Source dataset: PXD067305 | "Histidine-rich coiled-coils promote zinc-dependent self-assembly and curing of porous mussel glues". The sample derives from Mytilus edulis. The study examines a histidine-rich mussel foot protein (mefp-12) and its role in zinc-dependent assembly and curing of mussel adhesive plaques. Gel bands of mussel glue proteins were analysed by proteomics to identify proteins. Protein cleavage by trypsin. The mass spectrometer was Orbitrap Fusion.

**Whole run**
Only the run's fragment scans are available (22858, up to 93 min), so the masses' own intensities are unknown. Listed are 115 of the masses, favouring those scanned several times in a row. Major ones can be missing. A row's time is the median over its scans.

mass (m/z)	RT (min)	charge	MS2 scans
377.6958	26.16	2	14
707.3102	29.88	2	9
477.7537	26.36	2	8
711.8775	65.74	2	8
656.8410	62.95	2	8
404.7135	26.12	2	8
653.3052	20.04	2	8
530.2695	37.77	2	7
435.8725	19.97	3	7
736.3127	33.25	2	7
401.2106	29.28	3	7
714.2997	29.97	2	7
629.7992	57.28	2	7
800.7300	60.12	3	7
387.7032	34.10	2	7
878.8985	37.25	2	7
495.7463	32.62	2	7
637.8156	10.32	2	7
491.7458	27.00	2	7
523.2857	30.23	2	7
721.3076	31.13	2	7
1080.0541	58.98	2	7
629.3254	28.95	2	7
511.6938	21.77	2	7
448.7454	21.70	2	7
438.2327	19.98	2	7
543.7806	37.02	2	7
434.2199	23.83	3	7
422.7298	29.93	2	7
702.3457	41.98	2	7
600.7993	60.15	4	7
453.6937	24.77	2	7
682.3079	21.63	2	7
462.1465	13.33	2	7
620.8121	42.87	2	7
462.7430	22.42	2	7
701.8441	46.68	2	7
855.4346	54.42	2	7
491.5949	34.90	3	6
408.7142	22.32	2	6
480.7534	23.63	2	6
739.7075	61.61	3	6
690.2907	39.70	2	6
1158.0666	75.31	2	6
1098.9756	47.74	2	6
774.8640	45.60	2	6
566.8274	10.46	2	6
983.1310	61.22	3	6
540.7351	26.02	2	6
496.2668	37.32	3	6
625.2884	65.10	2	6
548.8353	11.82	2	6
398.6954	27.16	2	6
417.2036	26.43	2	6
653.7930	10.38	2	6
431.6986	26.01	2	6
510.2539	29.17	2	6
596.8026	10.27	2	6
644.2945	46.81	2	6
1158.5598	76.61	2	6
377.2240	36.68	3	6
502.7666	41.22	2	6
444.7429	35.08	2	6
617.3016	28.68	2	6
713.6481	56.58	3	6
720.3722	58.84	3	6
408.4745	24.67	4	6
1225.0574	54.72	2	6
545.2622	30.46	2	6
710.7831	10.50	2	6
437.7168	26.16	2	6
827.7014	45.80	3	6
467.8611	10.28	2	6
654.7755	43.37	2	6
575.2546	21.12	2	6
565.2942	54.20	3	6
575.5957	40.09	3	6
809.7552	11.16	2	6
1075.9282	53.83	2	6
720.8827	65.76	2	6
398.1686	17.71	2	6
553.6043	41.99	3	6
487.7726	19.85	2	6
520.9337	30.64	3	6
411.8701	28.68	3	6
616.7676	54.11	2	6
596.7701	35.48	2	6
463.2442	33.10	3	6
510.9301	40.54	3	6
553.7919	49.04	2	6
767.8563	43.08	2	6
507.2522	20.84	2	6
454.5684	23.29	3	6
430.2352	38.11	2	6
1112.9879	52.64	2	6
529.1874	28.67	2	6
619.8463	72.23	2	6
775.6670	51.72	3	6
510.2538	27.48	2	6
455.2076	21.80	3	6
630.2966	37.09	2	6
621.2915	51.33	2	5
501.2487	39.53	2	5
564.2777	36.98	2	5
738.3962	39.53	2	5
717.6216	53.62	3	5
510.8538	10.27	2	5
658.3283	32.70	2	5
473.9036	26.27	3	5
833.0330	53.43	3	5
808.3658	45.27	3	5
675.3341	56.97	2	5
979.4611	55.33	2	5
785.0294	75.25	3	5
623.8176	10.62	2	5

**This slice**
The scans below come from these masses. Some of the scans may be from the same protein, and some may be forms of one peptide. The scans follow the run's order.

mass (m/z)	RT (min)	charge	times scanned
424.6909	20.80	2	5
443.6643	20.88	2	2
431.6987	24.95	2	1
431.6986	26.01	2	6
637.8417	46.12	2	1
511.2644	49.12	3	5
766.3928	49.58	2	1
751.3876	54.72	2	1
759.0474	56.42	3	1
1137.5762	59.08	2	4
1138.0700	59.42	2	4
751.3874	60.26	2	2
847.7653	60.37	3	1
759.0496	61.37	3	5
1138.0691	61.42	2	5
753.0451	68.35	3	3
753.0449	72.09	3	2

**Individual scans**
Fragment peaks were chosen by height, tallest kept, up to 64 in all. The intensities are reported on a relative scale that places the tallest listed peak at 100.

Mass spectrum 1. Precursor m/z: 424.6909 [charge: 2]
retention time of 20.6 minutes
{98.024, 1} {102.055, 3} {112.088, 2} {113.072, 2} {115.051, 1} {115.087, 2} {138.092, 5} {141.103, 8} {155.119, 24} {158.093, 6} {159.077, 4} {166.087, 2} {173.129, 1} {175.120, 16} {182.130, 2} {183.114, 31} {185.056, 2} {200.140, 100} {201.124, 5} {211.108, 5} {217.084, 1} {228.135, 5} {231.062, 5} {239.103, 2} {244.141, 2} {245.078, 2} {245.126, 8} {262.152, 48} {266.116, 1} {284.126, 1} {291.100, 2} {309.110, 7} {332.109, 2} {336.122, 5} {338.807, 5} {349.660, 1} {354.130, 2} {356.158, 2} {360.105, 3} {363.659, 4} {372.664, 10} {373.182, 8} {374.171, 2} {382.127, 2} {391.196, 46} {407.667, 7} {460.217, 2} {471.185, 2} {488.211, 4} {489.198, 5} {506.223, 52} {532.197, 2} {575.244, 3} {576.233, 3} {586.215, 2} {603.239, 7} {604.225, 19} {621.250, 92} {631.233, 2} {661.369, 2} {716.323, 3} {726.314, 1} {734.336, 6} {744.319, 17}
Best candidate: NLDDESR
How sure: confident
Interpreted peaks:
m/z 102.055: Imm-E
m/z 112.088: Imm-R-NH3
m/z 158.093: y1-NH3
m/z 175.120: y1
m/z 200.140: a2
m/z 211.108: b2-NH3
m/z 217.084: int(ES)
m/z 228.135: b2
m/z 231.062: int(DD)
m/z 244.141: y2-H2O
m/z 245.078: int(DE)
m/z 245.126: y2-NH3
m/z 262.152: y2
m/z 332.109: int(DES)
m/z 360.105: int(DDE)
m/z 373.182: y3-H2O
m/z 374.171: y3-NH3
m/z 391.196: y3
m/z 488.211: y4-H2O
m/z 489.198: y4-NH3
m/z 506.223: y4
m/z 603.239: y5-H2O
m/z 604.225: y5-NH3
m/z 621.250: y5
m/z 716.323: y6-H2O
m/z 734.336: y6

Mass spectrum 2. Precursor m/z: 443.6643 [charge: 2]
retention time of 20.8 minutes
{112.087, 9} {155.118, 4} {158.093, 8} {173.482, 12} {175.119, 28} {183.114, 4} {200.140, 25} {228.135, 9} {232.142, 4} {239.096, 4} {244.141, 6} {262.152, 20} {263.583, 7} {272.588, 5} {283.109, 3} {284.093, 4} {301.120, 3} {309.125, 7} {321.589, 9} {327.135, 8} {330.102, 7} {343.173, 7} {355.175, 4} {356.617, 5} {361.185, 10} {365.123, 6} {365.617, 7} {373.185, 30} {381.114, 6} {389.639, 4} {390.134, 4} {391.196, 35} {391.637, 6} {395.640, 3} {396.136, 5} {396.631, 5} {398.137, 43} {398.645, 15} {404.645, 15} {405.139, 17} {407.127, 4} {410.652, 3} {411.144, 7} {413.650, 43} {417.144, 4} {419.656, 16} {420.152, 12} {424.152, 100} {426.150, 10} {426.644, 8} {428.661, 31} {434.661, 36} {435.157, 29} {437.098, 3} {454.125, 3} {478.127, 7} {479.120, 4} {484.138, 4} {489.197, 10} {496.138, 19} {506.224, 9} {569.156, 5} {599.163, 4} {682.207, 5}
Against scan 1, this peptide measures about 37.95 Da heavier. Recurring here: scan 1's b2, y1, y2, y3 and y4.
Best candidate: NLDDESR with a calcium ion in place of two protons (+37.947 Da) (unlocalised)
How sure: probable
Interpreted peaks:
m/z 112.087: Imm-R-NH3
m/z 158.093: y1-NH3
m/z 175.119: y1
m/z 200.140: a2
m/z 228.135: b2
m/z 244.141: y2-H2O
m/z 262.152: y2
m/z 321.589: y5-NH3^2
m/z 330.102: y5^2
m/z 373.185: y3-H2O
m/z 381.114: b3
m/z 391.196: y3
m/z 434.661: parent-H2O^2
m/z 435.157: parent-NH3^2
m/z 478.127: b4-H2O
m/z 489.197: y4-NH3
m/z 496.138: b4
m/z 506.224: y4

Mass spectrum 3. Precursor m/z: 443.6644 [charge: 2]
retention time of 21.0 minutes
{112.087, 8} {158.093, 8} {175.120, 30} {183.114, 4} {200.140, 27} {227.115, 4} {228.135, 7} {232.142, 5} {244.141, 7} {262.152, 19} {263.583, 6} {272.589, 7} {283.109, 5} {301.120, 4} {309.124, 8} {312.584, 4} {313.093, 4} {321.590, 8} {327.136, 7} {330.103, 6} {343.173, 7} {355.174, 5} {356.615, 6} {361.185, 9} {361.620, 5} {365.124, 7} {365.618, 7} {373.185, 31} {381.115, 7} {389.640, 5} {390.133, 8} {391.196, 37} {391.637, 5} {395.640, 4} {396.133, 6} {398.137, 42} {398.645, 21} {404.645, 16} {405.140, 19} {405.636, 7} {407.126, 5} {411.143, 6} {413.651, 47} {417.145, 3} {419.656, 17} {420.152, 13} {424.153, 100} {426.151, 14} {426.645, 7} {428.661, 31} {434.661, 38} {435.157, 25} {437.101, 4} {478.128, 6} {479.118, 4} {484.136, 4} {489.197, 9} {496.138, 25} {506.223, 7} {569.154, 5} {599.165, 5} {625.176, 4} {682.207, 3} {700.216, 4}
Same precursor as scan 2 and at about the same time. Shared peaks include that scan's b2, b3, b4, y1, y2, y3, y4 and y5^2.
Best candidate: NLDDESR + a calcium ion in place of two protons (+37.947 Da) (site open)
How sure: probable
Interpreted peaks:
m/z 112.087: Imm-R-NH3
m/z 158.093: y1-NH3
m/z 175.120: y1
m/z 200.140: a2
m/z 228.135: b2
m/z 244.141: y2-H2O
m/z 262.152: y2
m/z 321.590: y5-NH3^2
m/z 330.103: y5^2
m/z 373.185: y3-H2O
m/z 381.115: b3
m/z 391.196: y3
m/z 434.661: parent-H2O^2
m/z 435.157: parent-NH3^2
m/z 478.128: b4-H2O
m/z 489.197: y4-NH3
m/z 496.138: b4
m/z 506.223: y4
m/z 625.176: b5

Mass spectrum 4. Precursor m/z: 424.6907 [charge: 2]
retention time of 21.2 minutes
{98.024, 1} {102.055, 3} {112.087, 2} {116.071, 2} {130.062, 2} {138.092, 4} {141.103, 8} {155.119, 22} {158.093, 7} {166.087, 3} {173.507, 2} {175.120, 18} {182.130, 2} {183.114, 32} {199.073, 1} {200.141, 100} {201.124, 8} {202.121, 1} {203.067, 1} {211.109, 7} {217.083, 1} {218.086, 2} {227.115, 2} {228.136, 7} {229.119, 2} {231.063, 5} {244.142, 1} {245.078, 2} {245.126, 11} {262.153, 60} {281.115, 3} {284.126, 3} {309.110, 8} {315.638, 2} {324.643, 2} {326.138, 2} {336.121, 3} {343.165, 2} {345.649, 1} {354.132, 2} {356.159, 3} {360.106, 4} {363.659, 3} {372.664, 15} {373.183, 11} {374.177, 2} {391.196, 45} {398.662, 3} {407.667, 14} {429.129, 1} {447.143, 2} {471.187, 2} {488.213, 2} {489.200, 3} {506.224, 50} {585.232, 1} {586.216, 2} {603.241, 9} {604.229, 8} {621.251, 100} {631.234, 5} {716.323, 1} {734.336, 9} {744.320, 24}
The same precursor as scan 1. Recurring here: that scan's b2, y1, y2, y3, y4, y5 and y6.
Best candidate: NLDDESR
How sure: confident
Interpreted peaks:
m/z 102.055: Imm-E
m/z 112.087: Imm-R-NH3
m/z 158.093: y1-NH3
m/z 175.120: y1
m/z 199.073: int(ES-H2O)
m/z 200.141: a2
m/z 201.124: int(LD-CO)
m/z 203.067: int(DD-CO)
m/z 211.109: b2-NH3
m/z 217.083: int(ES)
m/z 228.136: b2
m/z 229.119: int(LD)
m/z 231.063: int(DD)
m/z 244.142: y2-H2O
m/z 245.078: int(DE)
m/z 245.126: y2-NH3
m/z 262.153: y2
m/z 326.138: b3-NH3
m/z 343.165: b3
m/z 360.106: int(DDE)
m/z 373.183: y3-H2O
m/z 391.196: y3
m/z 488.213: y4-H2O
m/z 489.200: y4-NH3
m/z 506.224: y4
m/z 603.241: y5-H2O
m/z 604.229: y5-NH3
m/z 621.251: y5
m/z 716.323: y6-H2O
m/z 734.336: y6

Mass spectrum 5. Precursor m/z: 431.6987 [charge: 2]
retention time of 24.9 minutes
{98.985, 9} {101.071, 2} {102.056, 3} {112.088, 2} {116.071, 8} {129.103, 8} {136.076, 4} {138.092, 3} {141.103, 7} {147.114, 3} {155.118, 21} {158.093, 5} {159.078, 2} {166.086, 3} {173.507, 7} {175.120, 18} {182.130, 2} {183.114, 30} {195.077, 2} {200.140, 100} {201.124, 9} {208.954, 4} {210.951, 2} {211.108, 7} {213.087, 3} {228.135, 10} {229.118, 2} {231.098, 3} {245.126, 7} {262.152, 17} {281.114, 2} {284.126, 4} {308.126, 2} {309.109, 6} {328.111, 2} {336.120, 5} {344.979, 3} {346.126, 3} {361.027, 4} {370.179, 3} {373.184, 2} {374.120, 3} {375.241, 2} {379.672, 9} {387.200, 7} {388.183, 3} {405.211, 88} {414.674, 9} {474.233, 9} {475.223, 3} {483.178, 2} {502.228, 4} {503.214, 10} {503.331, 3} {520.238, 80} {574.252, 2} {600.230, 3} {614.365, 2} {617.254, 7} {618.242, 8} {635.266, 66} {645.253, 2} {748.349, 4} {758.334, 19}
Compared with scan 1, this peptide measures about 14.02 Da heavier. Shared peaks include that scan's b2, y1 and y2. Moved by the same mass: scan 1's y3 to 405.211, y4 to 520.238, y5 to 635.266, y6 to 748.349.
Best candidate: NLDDE[+14.0157]SR
How sure: probable
Interpreted peaks:
m/z 112.088: Imm-R-NH3
m/z 158.093: y1-NH3
m/z 175.120: y1
m/z 200.140: a2
m/z 201.124: int(LD-CO)
m/z 211.108: b2-NH3
m/z 213.087: int(E[+14.0157]S-H2O)
m/z 228.135: b2
m/z 229.118: int(LD)
m/z 231.098: int(E[+14.0157]S)
m/z 245.126: y2-NH3
m/z 262.152: y2
m/z 346.126: int(DE[+14.0157]S)
m/z 374.120: int(DDE[+14.0157])
m/z 387.200: y3-H2O
m/z 388.183: y3-NH3
m/z 405.211: y3
m/z 502.228: y4-H2O
m/z 503.214: y4-NH3
m/z 520.238: y4
m/z 617.254: y5-H2O
m/z 618.242: y5-NH3
m/z 635.266: y5
m/z 748.349: y6

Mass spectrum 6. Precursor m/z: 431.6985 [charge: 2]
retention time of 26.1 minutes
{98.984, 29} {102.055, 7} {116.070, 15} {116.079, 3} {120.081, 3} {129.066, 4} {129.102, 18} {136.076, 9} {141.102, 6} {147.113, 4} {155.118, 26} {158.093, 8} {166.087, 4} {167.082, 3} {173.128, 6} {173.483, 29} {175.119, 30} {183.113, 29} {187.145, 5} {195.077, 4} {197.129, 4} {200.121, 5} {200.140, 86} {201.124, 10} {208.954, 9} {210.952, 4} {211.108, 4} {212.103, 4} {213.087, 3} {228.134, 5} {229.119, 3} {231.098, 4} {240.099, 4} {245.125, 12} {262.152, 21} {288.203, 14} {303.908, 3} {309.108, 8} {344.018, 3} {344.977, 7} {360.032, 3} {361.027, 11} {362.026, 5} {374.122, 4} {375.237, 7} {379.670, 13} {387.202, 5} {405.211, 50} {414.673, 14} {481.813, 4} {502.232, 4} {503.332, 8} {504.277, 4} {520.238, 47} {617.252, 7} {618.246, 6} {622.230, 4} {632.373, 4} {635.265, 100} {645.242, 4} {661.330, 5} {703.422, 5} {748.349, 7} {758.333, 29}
Same precursor as scan 5. The peaks in common include that scan's b2, y1, y2, y3, y4, y5 and y6.
Best candidate: NLDDE[+14.0157]SR
How sure: probable
Interpreted peaks:
m/z 158.093: y1-NH3
m/z 175.119: y1
m/z 200.140: a2
m/z 201.124: int(LD-CO)
m/z 211.108: b2-NH3
m/z 213.087: int(E[+14.0157]S-H2O)
m/z 228.134: b2
m/z 229.119: int(LD)
m/z 231.098: int(E[+14.0157]S)
m/z 245.125: y2-NH3
m/z 262.152: y2
m/z 374.122: int(DDE[+14.0157])
m/z 387.202: y3-H2O
m/z 405.211: y3
m/z 502.232: y4-H2O
m/z 520.238: y4
m/z 617.252: y5-H2O
m/z 635.265: y5
m/z 748.349: y6

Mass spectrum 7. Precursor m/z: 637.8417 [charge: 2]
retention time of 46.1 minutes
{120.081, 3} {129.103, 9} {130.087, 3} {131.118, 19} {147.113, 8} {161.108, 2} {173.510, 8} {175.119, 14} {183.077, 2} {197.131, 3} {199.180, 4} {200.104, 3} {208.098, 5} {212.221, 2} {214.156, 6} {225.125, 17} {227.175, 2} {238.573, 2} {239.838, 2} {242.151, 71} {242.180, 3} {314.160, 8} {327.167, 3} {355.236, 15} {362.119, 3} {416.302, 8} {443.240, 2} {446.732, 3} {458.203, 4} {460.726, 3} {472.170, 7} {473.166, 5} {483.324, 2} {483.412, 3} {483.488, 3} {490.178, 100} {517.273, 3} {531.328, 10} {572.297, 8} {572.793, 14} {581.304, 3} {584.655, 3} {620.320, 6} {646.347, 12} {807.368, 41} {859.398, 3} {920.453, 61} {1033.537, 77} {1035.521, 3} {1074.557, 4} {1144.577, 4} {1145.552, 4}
Best candidate: LQILC[+58.0055]DDLKR
How sure: confident
Interpreted peaks:
m/z 175.119: y1
m/z 199.180: int(IL-CO)
m/z 214.156: a2
m/z 225.125: b2-NH3
m/z 227.175: int(IL)
m/z 242.151: b2
m/z 355.236: b3
m/z 416.302: y3
m/z 460.726: y7^2
m/z 517.273: y8^2
m/z 531.328: y4
m/z 572.297: y9-H2O^2
m/z 572.793: y9-NH3^2
m/z 581.304: y9^2
m/z 646.347: y5
m/z 807.368: y6
m/z 859.398: b7
m/z 920.453: y7
m/z 1033.537: y8
m/z 1144.577: y9-NH3

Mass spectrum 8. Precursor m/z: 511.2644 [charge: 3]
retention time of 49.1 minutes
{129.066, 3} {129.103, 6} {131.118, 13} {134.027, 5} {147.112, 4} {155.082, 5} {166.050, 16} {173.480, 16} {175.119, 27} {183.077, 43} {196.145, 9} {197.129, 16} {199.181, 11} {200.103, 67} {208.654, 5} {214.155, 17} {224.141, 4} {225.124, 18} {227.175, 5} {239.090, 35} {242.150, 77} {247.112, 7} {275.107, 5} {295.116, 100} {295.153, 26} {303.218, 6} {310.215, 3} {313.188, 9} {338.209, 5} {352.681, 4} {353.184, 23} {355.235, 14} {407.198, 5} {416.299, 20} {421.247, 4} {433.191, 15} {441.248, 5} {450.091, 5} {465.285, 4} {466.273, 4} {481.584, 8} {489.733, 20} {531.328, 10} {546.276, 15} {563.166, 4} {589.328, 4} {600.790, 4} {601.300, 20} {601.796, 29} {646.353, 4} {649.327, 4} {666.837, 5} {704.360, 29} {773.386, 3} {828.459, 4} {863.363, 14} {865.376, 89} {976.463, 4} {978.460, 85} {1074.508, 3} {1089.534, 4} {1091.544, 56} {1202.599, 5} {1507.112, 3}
Best candidate: no reliable match

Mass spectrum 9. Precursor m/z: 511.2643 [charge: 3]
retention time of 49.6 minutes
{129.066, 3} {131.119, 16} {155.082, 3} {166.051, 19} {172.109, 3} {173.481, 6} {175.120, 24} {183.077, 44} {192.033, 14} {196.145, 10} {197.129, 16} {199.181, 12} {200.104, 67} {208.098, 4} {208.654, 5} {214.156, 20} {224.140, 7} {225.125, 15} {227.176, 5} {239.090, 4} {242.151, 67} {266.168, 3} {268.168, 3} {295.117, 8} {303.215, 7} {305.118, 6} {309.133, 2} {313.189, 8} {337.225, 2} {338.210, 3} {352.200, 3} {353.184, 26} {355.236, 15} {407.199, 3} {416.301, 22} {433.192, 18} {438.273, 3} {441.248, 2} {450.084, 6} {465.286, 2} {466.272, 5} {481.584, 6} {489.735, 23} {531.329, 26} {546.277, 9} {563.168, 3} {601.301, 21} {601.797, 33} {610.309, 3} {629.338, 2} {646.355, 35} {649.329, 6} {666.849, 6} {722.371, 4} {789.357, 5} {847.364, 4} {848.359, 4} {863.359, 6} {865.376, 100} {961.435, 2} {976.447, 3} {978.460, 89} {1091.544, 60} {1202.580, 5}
Best candidate: unidentified

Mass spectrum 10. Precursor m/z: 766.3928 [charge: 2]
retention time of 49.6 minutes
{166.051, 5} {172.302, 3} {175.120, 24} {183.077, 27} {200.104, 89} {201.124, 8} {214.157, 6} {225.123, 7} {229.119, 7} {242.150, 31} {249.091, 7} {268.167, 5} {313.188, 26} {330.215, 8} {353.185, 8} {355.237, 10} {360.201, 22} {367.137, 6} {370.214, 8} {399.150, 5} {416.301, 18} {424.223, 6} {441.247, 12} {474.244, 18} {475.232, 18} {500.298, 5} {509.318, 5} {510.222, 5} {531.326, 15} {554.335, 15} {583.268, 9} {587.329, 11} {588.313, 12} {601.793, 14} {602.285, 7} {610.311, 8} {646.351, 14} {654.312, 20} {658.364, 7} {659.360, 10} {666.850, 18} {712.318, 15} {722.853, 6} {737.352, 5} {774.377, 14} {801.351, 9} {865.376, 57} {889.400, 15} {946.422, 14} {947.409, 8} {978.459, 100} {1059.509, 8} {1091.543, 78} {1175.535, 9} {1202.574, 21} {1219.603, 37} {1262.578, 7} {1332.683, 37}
Best candidate: none found

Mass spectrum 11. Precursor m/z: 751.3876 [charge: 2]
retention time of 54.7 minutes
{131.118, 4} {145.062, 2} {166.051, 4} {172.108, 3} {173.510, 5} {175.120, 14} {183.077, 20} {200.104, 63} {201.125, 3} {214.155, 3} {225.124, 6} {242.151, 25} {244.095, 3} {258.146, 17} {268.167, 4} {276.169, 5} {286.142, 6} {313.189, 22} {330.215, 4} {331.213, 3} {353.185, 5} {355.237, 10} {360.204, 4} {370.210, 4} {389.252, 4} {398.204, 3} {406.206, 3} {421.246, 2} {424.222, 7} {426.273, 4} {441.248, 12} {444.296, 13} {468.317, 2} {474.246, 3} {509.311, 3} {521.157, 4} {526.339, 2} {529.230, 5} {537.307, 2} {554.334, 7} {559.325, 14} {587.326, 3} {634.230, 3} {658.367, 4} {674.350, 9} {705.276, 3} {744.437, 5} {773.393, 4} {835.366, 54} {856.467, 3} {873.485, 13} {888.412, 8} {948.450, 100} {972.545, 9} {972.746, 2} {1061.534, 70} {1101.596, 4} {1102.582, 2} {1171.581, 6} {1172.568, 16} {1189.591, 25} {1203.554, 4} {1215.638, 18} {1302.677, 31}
Best candidate: AQLQILC[+58.0055]DDLK[+27.9949]R
How sure: probable
Interpreted peaks:
m/z 172.108: a2
m/z 175.120: y1
m/z 183.077: b2-NH3
m/z 200.104: b2
m/z 214.155: int(QL-CO)
m/z 242.151: int(QL)
m/z 313.189: b3
m/z 331.213: y2
m/z 355.237: int(LQI)
m/z 370.210: int(QLQ)
m/z 424.222: b4-NH3
m/z 441.248: b4
m/z 444.296: y3
m/z 468.317: int(LQIL)
m/z 526.339: a5
m/z 537.307: b5-NH3
m/z 554.334: b5
m/z 559.325: y4
m/z 674.350: y5
m/z 835.366: y6
m/z 948.450: y7
m/z 1061.534: y8
m/z 1171.581: b10
m/z 1172.568: y9-NH3
m/z 1189.591: y9
m/z 1302.677: y10

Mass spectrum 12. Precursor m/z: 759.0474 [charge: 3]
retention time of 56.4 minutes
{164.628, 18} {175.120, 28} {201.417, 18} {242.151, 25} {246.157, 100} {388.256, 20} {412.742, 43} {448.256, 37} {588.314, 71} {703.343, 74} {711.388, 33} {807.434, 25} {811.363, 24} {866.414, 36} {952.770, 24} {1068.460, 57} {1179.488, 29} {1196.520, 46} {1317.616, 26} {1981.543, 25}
Best candidate: QNLQVQLAAIQSDYDNLN[+0.9840]AR
How sure: likely
Alternative assignments: QNLQVQLAAIQSDYDN[+0.9840]LNAR (unlikely)
The doubt is over which residue is modified.
Interpreted peaks for the first candidate:
m/z 175.120: y1
m/z 242.151: int(LQ)
m/z 246.157: y2
m/z 588.314: y5
m/z 703.343: y6
m/z 711.388: b6
m/z 807.434: b7-NH3
m/z 866.414: y7
m/z 1068.460: y9
m/z 1179.488: y10-NH3
m/z 1196.520: y10

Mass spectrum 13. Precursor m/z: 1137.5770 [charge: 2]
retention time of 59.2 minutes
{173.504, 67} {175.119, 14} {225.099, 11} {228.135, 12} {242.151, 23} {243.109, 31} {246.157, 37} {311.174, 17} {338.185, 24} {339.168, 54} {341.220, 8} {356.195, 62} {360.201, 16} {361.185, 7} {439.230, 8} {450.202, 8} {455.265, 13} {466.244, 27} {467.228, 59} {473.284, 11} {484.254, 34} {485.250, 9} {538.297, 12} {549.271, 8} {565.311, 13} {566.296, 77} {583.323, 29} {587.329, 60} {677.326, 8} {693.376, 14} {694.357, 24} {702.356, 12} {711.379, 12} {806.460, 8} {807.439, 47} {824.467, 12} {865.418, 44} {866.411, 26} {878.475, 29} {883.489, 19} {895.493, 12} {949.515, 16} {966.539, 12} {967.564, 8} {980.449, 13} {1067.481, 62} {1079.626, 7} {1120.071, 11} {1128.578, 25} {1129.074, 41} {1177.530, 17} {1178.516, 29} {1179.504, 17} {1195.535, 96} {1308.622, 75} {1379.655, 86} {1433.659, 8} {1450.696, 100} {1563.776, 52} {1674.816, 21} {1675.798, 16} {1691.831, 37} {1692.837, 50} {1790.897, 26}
Best candidate: QNLQVQLAAIQSDYDNLNAR
How sure: confident
Interpreted peaks:
m/z 175.119: y1
m/z 225.099: b2-H2O
m/z 228.135: int(NL)
m/z 242.151: int(LQ)
m/z 243.109: b2
m/z 246.157: y2
m/z 338.185: b3-H2O
m/z 339.168: b3-NH3
m/z 341.220: int(LQV)
m/z 356.195: b3
m/z 360.201: y3
m/z 455.265: int(NLQV)
m/z 466.244: b4-H2O
m/z 467.228: b4-NH3
m/z 473.284: y4
m/z 484.254: b4
m/z 565.311: b5-H2O
m/z 566.296: b5-NH3
m/z 583.323: b5
m/z 587.329: y5
m/z 693.376: b6-H2O
m/z 694.357: b6-NH3
m/z 702.356: y6
m/z 711.379: b6
m/z 806.460: b7-H2O
m/z 807.439: b7-NH3
m/z 824.467: b7
m/z 865.418: y7
m/z 878.475: b8-NH3
m/z 895.493: b8
m/z 949.515: b9-NH3
m/z 966.539: b9
m/z 980.449: y8
m/z 1067.481: y9
m/z 1079.626: b10
m/z 1128.578: parent-H2O^2
m/z 1129.074: parent-NH3^2
m/z 1177.530: y10-H2O
m/z 1178.516: y10-NH3
m/z 1195.535: y10
m/z 1308.622: y11
m/z 1379.655: y12
m/z 1433.659: y13-NH3
m/z 1450.696: y13
m/z 1563.776: y14
m/z 1674.816: y15-NH3
m/z 1691.831: y15
m/z 1692.837: y15 13C
m/z 1790.897: y16

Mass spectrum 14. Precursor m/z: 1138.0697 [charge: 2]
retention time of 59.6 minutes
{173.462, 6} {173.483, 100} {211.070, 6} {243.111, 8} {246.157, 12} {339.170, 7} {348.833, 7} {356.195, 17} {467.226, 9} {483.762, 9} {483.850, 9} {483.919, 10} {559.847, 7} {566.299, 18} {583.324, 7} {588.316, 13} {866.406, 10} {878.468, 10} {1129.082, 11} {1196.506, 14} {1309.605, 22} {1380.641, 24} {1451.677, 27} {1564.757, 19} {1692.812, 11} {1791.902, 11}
Compared with scan 13, the neutral mass is about 0.99 Da heavier. The peaks in common include that scan's b2, b3, b5 and y2. Shifted by that mass: scan 13's y5 to 588.316, y7 to 866.406, y10 to 1196.506, y11 to 1309.605, y12 to 1380.641.
Best candidate: QNLQVQLAAIQSDYDNLN[+0.9840]AR
How sure: possible
Alternative assignments: QNLQVQLAAIQSDYDN[+0.9840]LNAR (possible)
The doubt is over which residue is modified.
Interpreted peaks for the first candidate:
m/z 243.111: b2
m/z 246.157: y2
m/z 339.170: b3-NH3
m/z 356.195: b3
m/z 467.226: b4-NH3
m/z 566.299: b5-NH3
m/z 583.324: b5
m/z 588.316: y5
m/z 866.406: y7
m/z 878.468: b8-NH3
m/z 1129.082: parent-H2O^2
m/z 1196.506: y10
m/z 1309.605: y11
m/z 1380.641: y12
m/z 1451.677: y13
m/z 1564.757: y14
m/z 1692.812: y15
m/z 1791.902: y16

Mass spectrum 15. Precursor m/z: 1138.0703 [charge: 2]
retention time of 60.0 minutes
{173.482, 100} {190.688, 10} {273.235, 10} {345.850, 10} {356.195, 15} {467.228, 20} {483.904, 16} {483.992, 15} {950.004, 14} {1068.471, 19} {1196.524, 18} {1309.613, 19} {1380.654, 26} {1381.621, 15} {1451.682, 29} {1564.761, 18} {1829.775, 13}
Against scan 13, this peptide measures about 0.99 Da heavier. Recurring here: that scan's b3. Shifted by that mass: scan 13's y9 to 1068.471, y10 to 1196.524, y11 to 1309.613, y12 to 1380.654, y13 to 1451.682.
Best candidate: QNLQVQLAAIQSDYDN[+0.9840]LNAR
How sure: likely
Alternative assignments: QNLQVQLAAIQSDYDNLN[+0.9840]AR (unlikely)
The doubt is over which residue is modified.
Interpreted peaks for the first candidate:
m/z 356.195: b3
m/z 467.228: b4-NH3
m/z 1068.471: y9
m/z 1196.524: y10
m/z 1309.613: y11
m/z 1380.654: y12
m/z 1451.682: y13
m/z 1564.761: y14

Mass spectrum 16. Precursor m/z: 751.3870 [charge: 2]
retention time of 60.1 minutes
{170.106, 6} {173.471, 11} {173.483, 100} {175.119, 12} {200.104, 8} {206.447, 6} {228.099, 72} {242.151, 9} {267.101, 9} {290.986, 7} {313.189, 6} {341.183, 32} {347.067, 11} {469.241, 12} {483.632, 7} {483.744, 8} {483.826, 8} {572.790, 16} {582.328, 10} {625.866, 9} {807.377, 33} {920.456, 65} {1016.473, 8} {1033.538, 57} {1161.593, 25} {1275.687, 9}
Relative to scan 7, the neutral mass is about 227.09 Da heavier. The peaks in common include that scan's y1, y6, y7 and y8. Shifted by that mass: scan 7's b2 to 469.241 (b4 here), b3 to 582.328 (b5 here).
Best candidate: [+27.9949]-AQLQILC[+58.0055]DDLKR
How sure: probable
Interpreted peaks:
m/z 175.119: y1
m/z 200.104: a2
m/z 228.099: b2
m/z 242.151: int(QL)
m/z 313.189: a3
m/z 341.183: b3
m/z 469.241: b4
m/z 572.790: y9-NH3^2
m/z 582.328: b5
m/z 807.377: y6
m/z 920.456: y7
m/z 1033.538: y8
m/z 1161.593: y9

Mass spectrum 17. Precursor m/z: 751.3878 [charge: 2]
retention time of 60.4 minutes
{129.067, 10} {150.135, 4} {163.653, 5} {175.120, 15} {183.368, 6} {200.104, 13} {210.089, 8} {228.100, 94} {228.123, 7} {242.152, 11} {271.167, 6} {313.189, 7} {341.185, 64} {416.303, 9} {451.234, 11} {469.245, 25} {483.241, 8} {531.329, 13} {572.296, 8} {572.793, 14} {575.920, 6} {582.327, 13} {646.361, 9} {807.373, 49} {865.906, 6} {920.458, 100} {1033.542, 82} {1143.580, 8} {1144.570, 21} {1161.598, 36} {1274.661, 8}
The same precursor as scan 16 and at about the same time. The peaks in common include scan 16's b3, b4, b5, y1, y6, y7, y8 and y9.
Best candidate: [+27.9949]-AQLQILC[+58.0055]DDLKR
How sure: probable
Interpreted peaks:
m/z 175.120: y1
m/z 200.104: a2
m/z 210.089: b2-H2O
m/z 228.100: b2
m/z 242.152: int(QL)
m/z 313.189: a3
m/z 341.185: b3
m/z 416.303: y3
m/z 451.234: b4-H2O
m/z 469.245: b4
m/z 531.329: y4
m/z 572.296: y9-H2O^2
m/z 572.793: y9-NH3^2
m/z 582.327: b5
m/z 646.361: y5
m/z 807.373: y6
m/z 920.458: y7
m/z 1033.542: y8
m/z 1144.570: y9-NH3
m/z 1161.598: y9

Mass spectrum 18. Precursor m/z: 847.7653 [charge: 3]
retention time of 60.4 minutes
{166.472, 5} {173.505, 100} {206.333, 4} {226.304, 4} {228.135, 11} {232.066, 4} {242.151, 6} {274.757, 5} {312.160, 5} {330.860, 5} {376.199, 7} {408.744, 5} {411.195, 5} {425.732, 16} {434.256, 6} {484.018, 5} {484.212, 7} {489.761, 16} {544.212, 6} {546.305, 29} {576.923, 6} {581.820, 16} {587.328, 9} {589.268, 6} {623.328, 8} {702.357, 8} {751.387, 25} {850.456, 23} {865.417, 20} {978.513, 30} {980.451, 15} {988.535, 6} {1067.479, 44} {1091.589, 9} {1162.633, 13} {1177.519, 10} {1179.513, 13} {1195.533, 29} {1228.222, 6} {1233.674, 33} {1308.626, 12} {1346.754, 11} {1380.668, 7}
Relative to scan 13, this peptide measures about 267.13 Da heavier. Shared peaks include scan 13's y5, y6, y7, y8, y9, y10 and y11. Moved by the same mass: scan 13's b3 to 623.328 (b5 here), b4 to 751.387 (b6 here), b5 to 850.456 (b7 here), b6 to 978.513 (b8 here), b7 to 1091.589 (b9 here).
Best candidate: [-17.0265]-QRQNLQVQLAAIQSDYDNLNAR
How sure: confident
Interpreted peaks:
m/z 228.135: int(NL)
m/z 242.151: int(LQ)
m/z 376.199: b6^2
m/z 425.732: b7^2
m/z 489.761: b8^2
m/z 546.305: b9^2
m/z 581.820: b10^2
m/z 587.328: y5
m/z 589.268: y10-H2O^2
m/z 623.328: b5
m/z 702.357: y6
m/z 751.387: b6
m/z 850.456: b7
m/z 865.417: y7
m/z 978.513: b8
m/z 980.451: y8
m/z 1067.479: y9
m/z 1091.589: b9
m/z 1162.633: b10
m/z 1177.519: y10-H2O
m/z 1195.533: y10
m/z 1233.674: b11
m/z 1308.626: y11
m/z 1346.754: b12

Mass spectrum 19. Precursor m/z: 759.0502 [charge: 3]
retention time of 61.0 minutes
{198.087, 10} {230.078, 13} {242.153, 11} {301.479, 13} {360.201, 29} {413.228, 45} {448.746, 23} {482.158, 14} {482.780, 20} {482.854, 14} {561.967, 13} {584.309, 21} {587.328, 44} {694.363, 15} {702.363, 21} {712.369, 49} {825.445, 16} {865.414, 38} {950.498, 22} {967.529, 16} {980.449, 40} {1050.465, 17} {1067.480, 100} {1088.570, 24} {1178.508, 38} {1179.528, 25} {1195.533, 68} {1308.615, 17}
Compared with scan 13, this peptide measures about 0.99 Da heavier. The peaks in common include that scan's y3, y5, y6, y7, y8, y9, y10 and y11. Moved by the same mass: that scan's b5 to 584.309, b6 to 712.369, b7 to 825.445, b9 to 967.529.
Best candidate: QN[+0.9840]LQVQLAAIQSDYDNLNAR
How sure: possible
Alternative assignments: QNLQ[+0.9840]VQLAAIQSDYDNLNAR (unlikely)
The doubt is over which residue is modified.
Interpreted peaks for the first candidate:
m/z 230.078: int(DN)
m/z 242.153: int(LQ)
m/z 360.201: y3
m/z 584.309: b5
m/z 587.328: y5
m/z 694.363: b6-H2O
m/z 702.363: y6
m/z 712.369: b6
m/z 825.445: b7
m/z 865.414: y7
m/z 950.498: b9-NH3
m/z 967.529: b9
m/z 980.449: y8
m/z 1050.465: y9-NH3
m/z 1067.480: y9
m/z 1178.508: y10-NH3
m/z 1195.533: y10
m/z 1308.615: y11

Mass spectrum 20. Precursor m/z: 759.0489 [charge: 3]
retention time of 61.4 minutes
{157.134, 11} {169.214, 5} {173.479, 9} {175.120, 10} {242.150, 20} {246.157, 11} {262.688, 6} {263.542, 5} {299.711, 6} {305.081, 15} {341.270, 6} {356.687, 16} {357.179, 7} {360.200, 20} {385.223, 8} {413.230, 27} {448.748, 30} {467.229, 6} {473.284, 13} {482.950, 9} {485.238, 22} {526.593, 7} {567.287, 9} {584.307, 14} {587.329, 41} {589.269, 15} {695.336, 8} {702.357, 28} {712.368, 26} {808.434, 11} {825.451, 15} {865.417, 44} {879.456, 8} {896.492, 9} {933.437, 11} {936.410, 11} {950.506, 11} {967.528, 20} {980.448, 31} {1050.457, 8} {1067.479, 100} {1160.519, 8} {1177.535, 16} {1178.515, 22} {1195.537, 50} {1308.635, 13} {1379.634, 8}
Compared with scan 13, the neutral mass is about 0.99 Da heavier. Shared peaks include scan 13's y4, y5, y6, y7, y8, y9, y10 and y11. Shifted by that mass: that scan's b3 to 357.179, b4 to 485.238, b5 to 584.307, b6 to 712.368, b7 to 825.451.
Best candidate: QN[+0.9840]LQVQLAAIQSDYDNLNAR
How sure: probable
Interpreted peaks:
m/z 175.120: y1
m/z 242.150: int(LQ)
m/z 246.157: y2
m/z 357.179: b3
m/z 360.200: y3
m/z 467.229: b4-H2O
m/z 473.284: y4
m/z 485.238: b4
m/z 567.287: b5-NH3
m/z 584.307: b5
m/z 587.329: y5
m/z 589.269: y10-H2O^2
m/z 695.336: b6-NH3
m/z 702.357: y6
m/z 712.368: b6
m/z 808.434: b7-NH3
m/z 825.451: b7
m/z 865.417: y7
m/z 879.456: b8-NH3
m/z 896.492: b8
m/z 950.506: b9-NH3
m/z 967.528: b9
m/z 980.448: y8
m/z 1050.457: y9-NH3
m/z 1067.479: y9
m/z 1177.535: y10-H2O
m/z 1178.515: y10-NH3
m/z 1195.537: y10
m/z 1308.635: y11

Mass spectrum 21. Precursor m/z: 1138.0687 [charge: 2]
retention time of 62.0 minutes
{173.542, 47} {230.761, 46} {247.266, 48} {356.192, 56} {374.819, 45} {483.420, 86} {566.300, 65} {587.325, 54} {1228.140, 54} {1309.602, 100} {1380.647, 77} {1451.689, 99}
Against scan 13, this peptide measures about 0.98 Da heavier. Shared peaks include that scan's b3 and y5. Shifted by that mass: that scan's y11 to 1309.602, y12 to 1380.647, y13 to 1451.689.
Best candidate: QNLQVQLAAIQ[+0.9840]SDYDNLNAR
How sure: likely
Interpreted peaks:
m/z 356.192: b3
m/z 566.300: b5-NH3
m/z 587.325: y5
m/z 1309.602: y11
m/z 1380.647: y12
m/z 1451.689: y13

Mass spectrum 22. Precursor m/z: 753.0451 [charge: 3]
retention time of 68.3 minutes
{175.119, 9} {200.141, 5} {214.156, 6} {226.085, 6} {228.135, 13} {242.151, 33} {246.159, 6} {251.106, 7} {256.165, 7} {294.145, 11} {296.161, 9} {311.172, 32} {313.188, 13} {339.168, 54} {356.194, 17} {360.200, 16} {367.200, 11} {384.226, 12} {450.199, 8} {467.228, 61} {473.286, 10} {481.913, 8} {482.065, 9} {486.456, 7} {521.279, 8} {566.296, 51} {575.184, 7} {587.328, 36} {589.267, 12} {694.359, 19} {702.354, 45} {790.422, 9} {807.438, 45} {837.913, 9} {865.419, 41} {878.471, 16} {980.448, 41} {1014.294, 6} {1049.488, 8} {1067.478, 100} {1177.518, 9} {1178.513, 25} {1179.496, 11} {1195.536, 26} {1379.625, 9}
Relative to scan 13, this peptide measures about 17.03 Da lighter. Recurring here: scan 13's y3, y4, y5, y6, y7, y8, y9 and y10. Shifted by that mass: that scan's b2 to 226.085, b3 to 339.168, b4 to 467.228, b5 to 566.296, b6 to 694.359.
Best candidate: [-17.0265]-QNLQVQLAAIQSDYDNLNAR
How sure: confident
Interpreted peaks:
m/z 175.119: y1
m/z 200.141: int(NL-CO)
m/z 214.156: int(LQ-CO)
m/z 226.085: b2
m/z 228.135: int(NL)
m/z 242.151: int(LQ)
m/z 246.159: y2
m/z 256.165: int(LAA)
m/z 311.172: a3
m/z 313.188: int(QLA)
m/z 339.168: b3
m/z 356.194: int(NLQ)
m/z 360.200: y3
m/z 384.226: int(QLAA)
m/z 450.199: b4-NH3
m/z 467.228: b4
m/z 473.286: y4
m/z 566.296: b5
m/z 587.328: y5
m/z 589.267: y10-H2O^2
m/z 694.359: b6
m/z 702.354: y6
m/z 790.422: b7-NH3
m/z 807.438: b7
m/z 837.913: y15-NH3^2
m/z 865.419: y7
m/z 878.471: b8
m/z 980.448: y8
m/z 1067.478: y9
m/z 1177.518: y10-H2O
m/z 1178.513: y10-NH3
m/z 1195.536: y10

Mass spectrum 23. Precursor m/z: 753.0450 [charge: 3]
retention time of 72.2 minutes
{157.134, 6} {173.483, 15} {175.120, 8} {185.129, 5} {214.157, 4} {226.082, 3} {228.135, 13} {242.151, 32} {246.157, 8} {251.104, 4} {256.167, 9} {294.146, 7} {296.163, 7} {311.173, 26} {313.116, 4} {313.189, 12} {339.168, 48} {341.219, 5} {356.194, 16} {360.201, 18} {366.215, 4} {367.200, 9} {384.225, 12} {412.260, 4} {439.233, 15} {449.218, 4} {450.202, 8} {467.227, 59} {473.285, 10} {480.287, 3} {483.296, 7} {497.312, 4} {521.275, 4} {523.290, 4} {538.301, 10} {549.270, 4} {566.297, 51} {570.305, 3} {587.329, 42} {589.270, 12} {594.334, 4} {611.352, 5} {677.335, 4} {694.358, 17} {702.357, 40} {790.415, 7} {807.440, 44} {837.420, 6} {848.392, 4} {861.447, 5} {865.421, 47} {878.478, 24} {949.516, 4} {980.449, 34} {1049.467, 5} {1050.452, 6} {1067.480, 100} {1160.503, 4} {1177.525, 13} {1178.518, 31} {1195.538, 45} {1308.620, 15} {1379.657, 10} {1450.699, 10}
The same precursor as scan 22, but 4 min later. Recurring here: that scan's y3, y4, y5, y6, y7, y8, y9 and y10.
Best candidate: [-17.0265]-QNLQVQLAAIQSDYDNLNAR
How sure: confident
Interpreted peaks:
m/z 157.134: int(LA-CO)
m/z 175.120: y1
m/z 185.129: int(LA)
m/z 214.157: int(LQ-CO)
m/z 226.082: b2
m/z 228.135: int(NL)
m/z 242.151: int(LQ)
m/z 246.157: y2
m/z 256.167: int(LAA)
m/z 311.173: a3
m/z 313.189: int(QLA)
m/z 339.168: b3
m/z 341.219: int(LQV)
m/z 356.194: int(NLQ)
m/z 360.201: y3
m/z 384.225: int(QLAA)
m/z 412.260: int(VQLA)
m/z 439.233: a4
m/z 449.218: b4-H2O
m/z 450.202: b4-NH3
m/z 467.227: b4
m/z 473.285: y4
m/z 538.301: a5
m/z 549.270: b5-NH3
m/z 566.297: b5
m/z 570.305: y5-NH3
m/z 587.329: y5
m/z 589.270: y10-H2O^2
m/z 677.335: b6-NH3
m/z 694.358: b6
m/z 702.357: y6
m/z 790.415: b7-NH3
m/z 807.440: b7
m/z 837.420: y15-H2O^2
m/z 848.392: y7-NH3
m/z 861.447: b8-NH3
m/z 865.421: y7
m/z 878.478: b8
m/z 949.516: b9
m/z 980.449: y8
m/z 1049.467: y9-H2O
m/z 1050.452: y9-NH3
m/z 1067.480: y9
m/z 1177.525: y10-H2O
m/z 1178.518: y10-NH3
m/z 1195.538: y10
m/z 1308.620: y11
m/z 1379.657: y12
m/z 1450.699: y13

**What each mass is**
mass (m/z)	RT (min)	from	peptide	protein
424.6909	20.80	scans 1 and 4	NLDDESR	Paramyosin (A0A8S3RM96)
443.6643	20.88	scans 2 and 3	NLDDESR plus a calcium ion in place of two protons (+37.947 Da), site not determined	Paramyosin (A0A8S3RM96)
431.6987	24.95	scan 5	NLDDE[+14.0157]SR	Paramyosin (A0A8S3RM96)
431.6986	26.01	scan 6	NLDDE[+14.0157]SR	Paramyosin (A0A8S3RM96)
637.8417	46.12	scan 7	LQILC[+58.0055]DDLKR	Paramyosin (A0A8S3RM96)
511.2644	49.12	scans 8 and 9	unknown	-
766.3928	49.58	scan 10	unknown	-
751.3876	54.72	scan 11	AQLQILC[+58.0055]DDLK[+27.9949]R	Paramyosin (A0A8S3RM96)
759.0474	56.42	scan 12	QNLQVQLAAIQSDYDNLN[+0.9840]AR (site uncertain)	Paramyosin (A0A8S3RM96)
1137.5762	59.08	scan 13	QNLQVQLAAIQSDYDNLNAR	Paramyosin (A0A8S3RM96)
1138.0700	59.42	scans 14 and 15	QNLQVQLAAIQSDYDN[+0.9840]LNAR (uncertain)	Paramyosin (A0A8S3RM96), if the peptide is right
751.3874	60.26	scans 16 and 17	[+27.9949]-AQLQILC[+58.0055]DDLKR	Paramyosin (A0A8S3RM96)
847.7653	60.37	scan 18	[-17.0265]-QRQNLQVQLAAIQSDYDNLNAR	Paramyosin (A0A8S3RM96)
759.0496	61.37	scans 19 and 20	QN[+0.9840]LQVQLAAIQSDYDNLNAR	Paramyosin (A0A8S3RM96)
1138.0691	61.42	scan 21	QNLQVQLAAIQ[+0.9840]SDYDNLNAR (uncertain)	Paramyosin (A0A8S3RM96), if the peptide is right
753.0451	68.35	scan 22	[-17.0265]-QNLQVQLAAIQSDYDNLNAR	Paramyosin (A0A8S3RM96)
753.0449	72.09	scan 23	[-17.0265]-QNLQVQLAAIQSDYDNLNAR	Paramyosin (A0A8S3RM96)

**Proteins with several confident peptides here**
- Scans 1, 2, 3, 4, 5, 6, 7, 11, 12, 13, 14, 16, 17, 18, 19, 20, 22 and 23: 5 peptides of Paramyosin (MEDL_24660, A0A8S3RM96). These scans cover residues 232-272 of its 869 residues. Scans 15 and 21 may belong here too.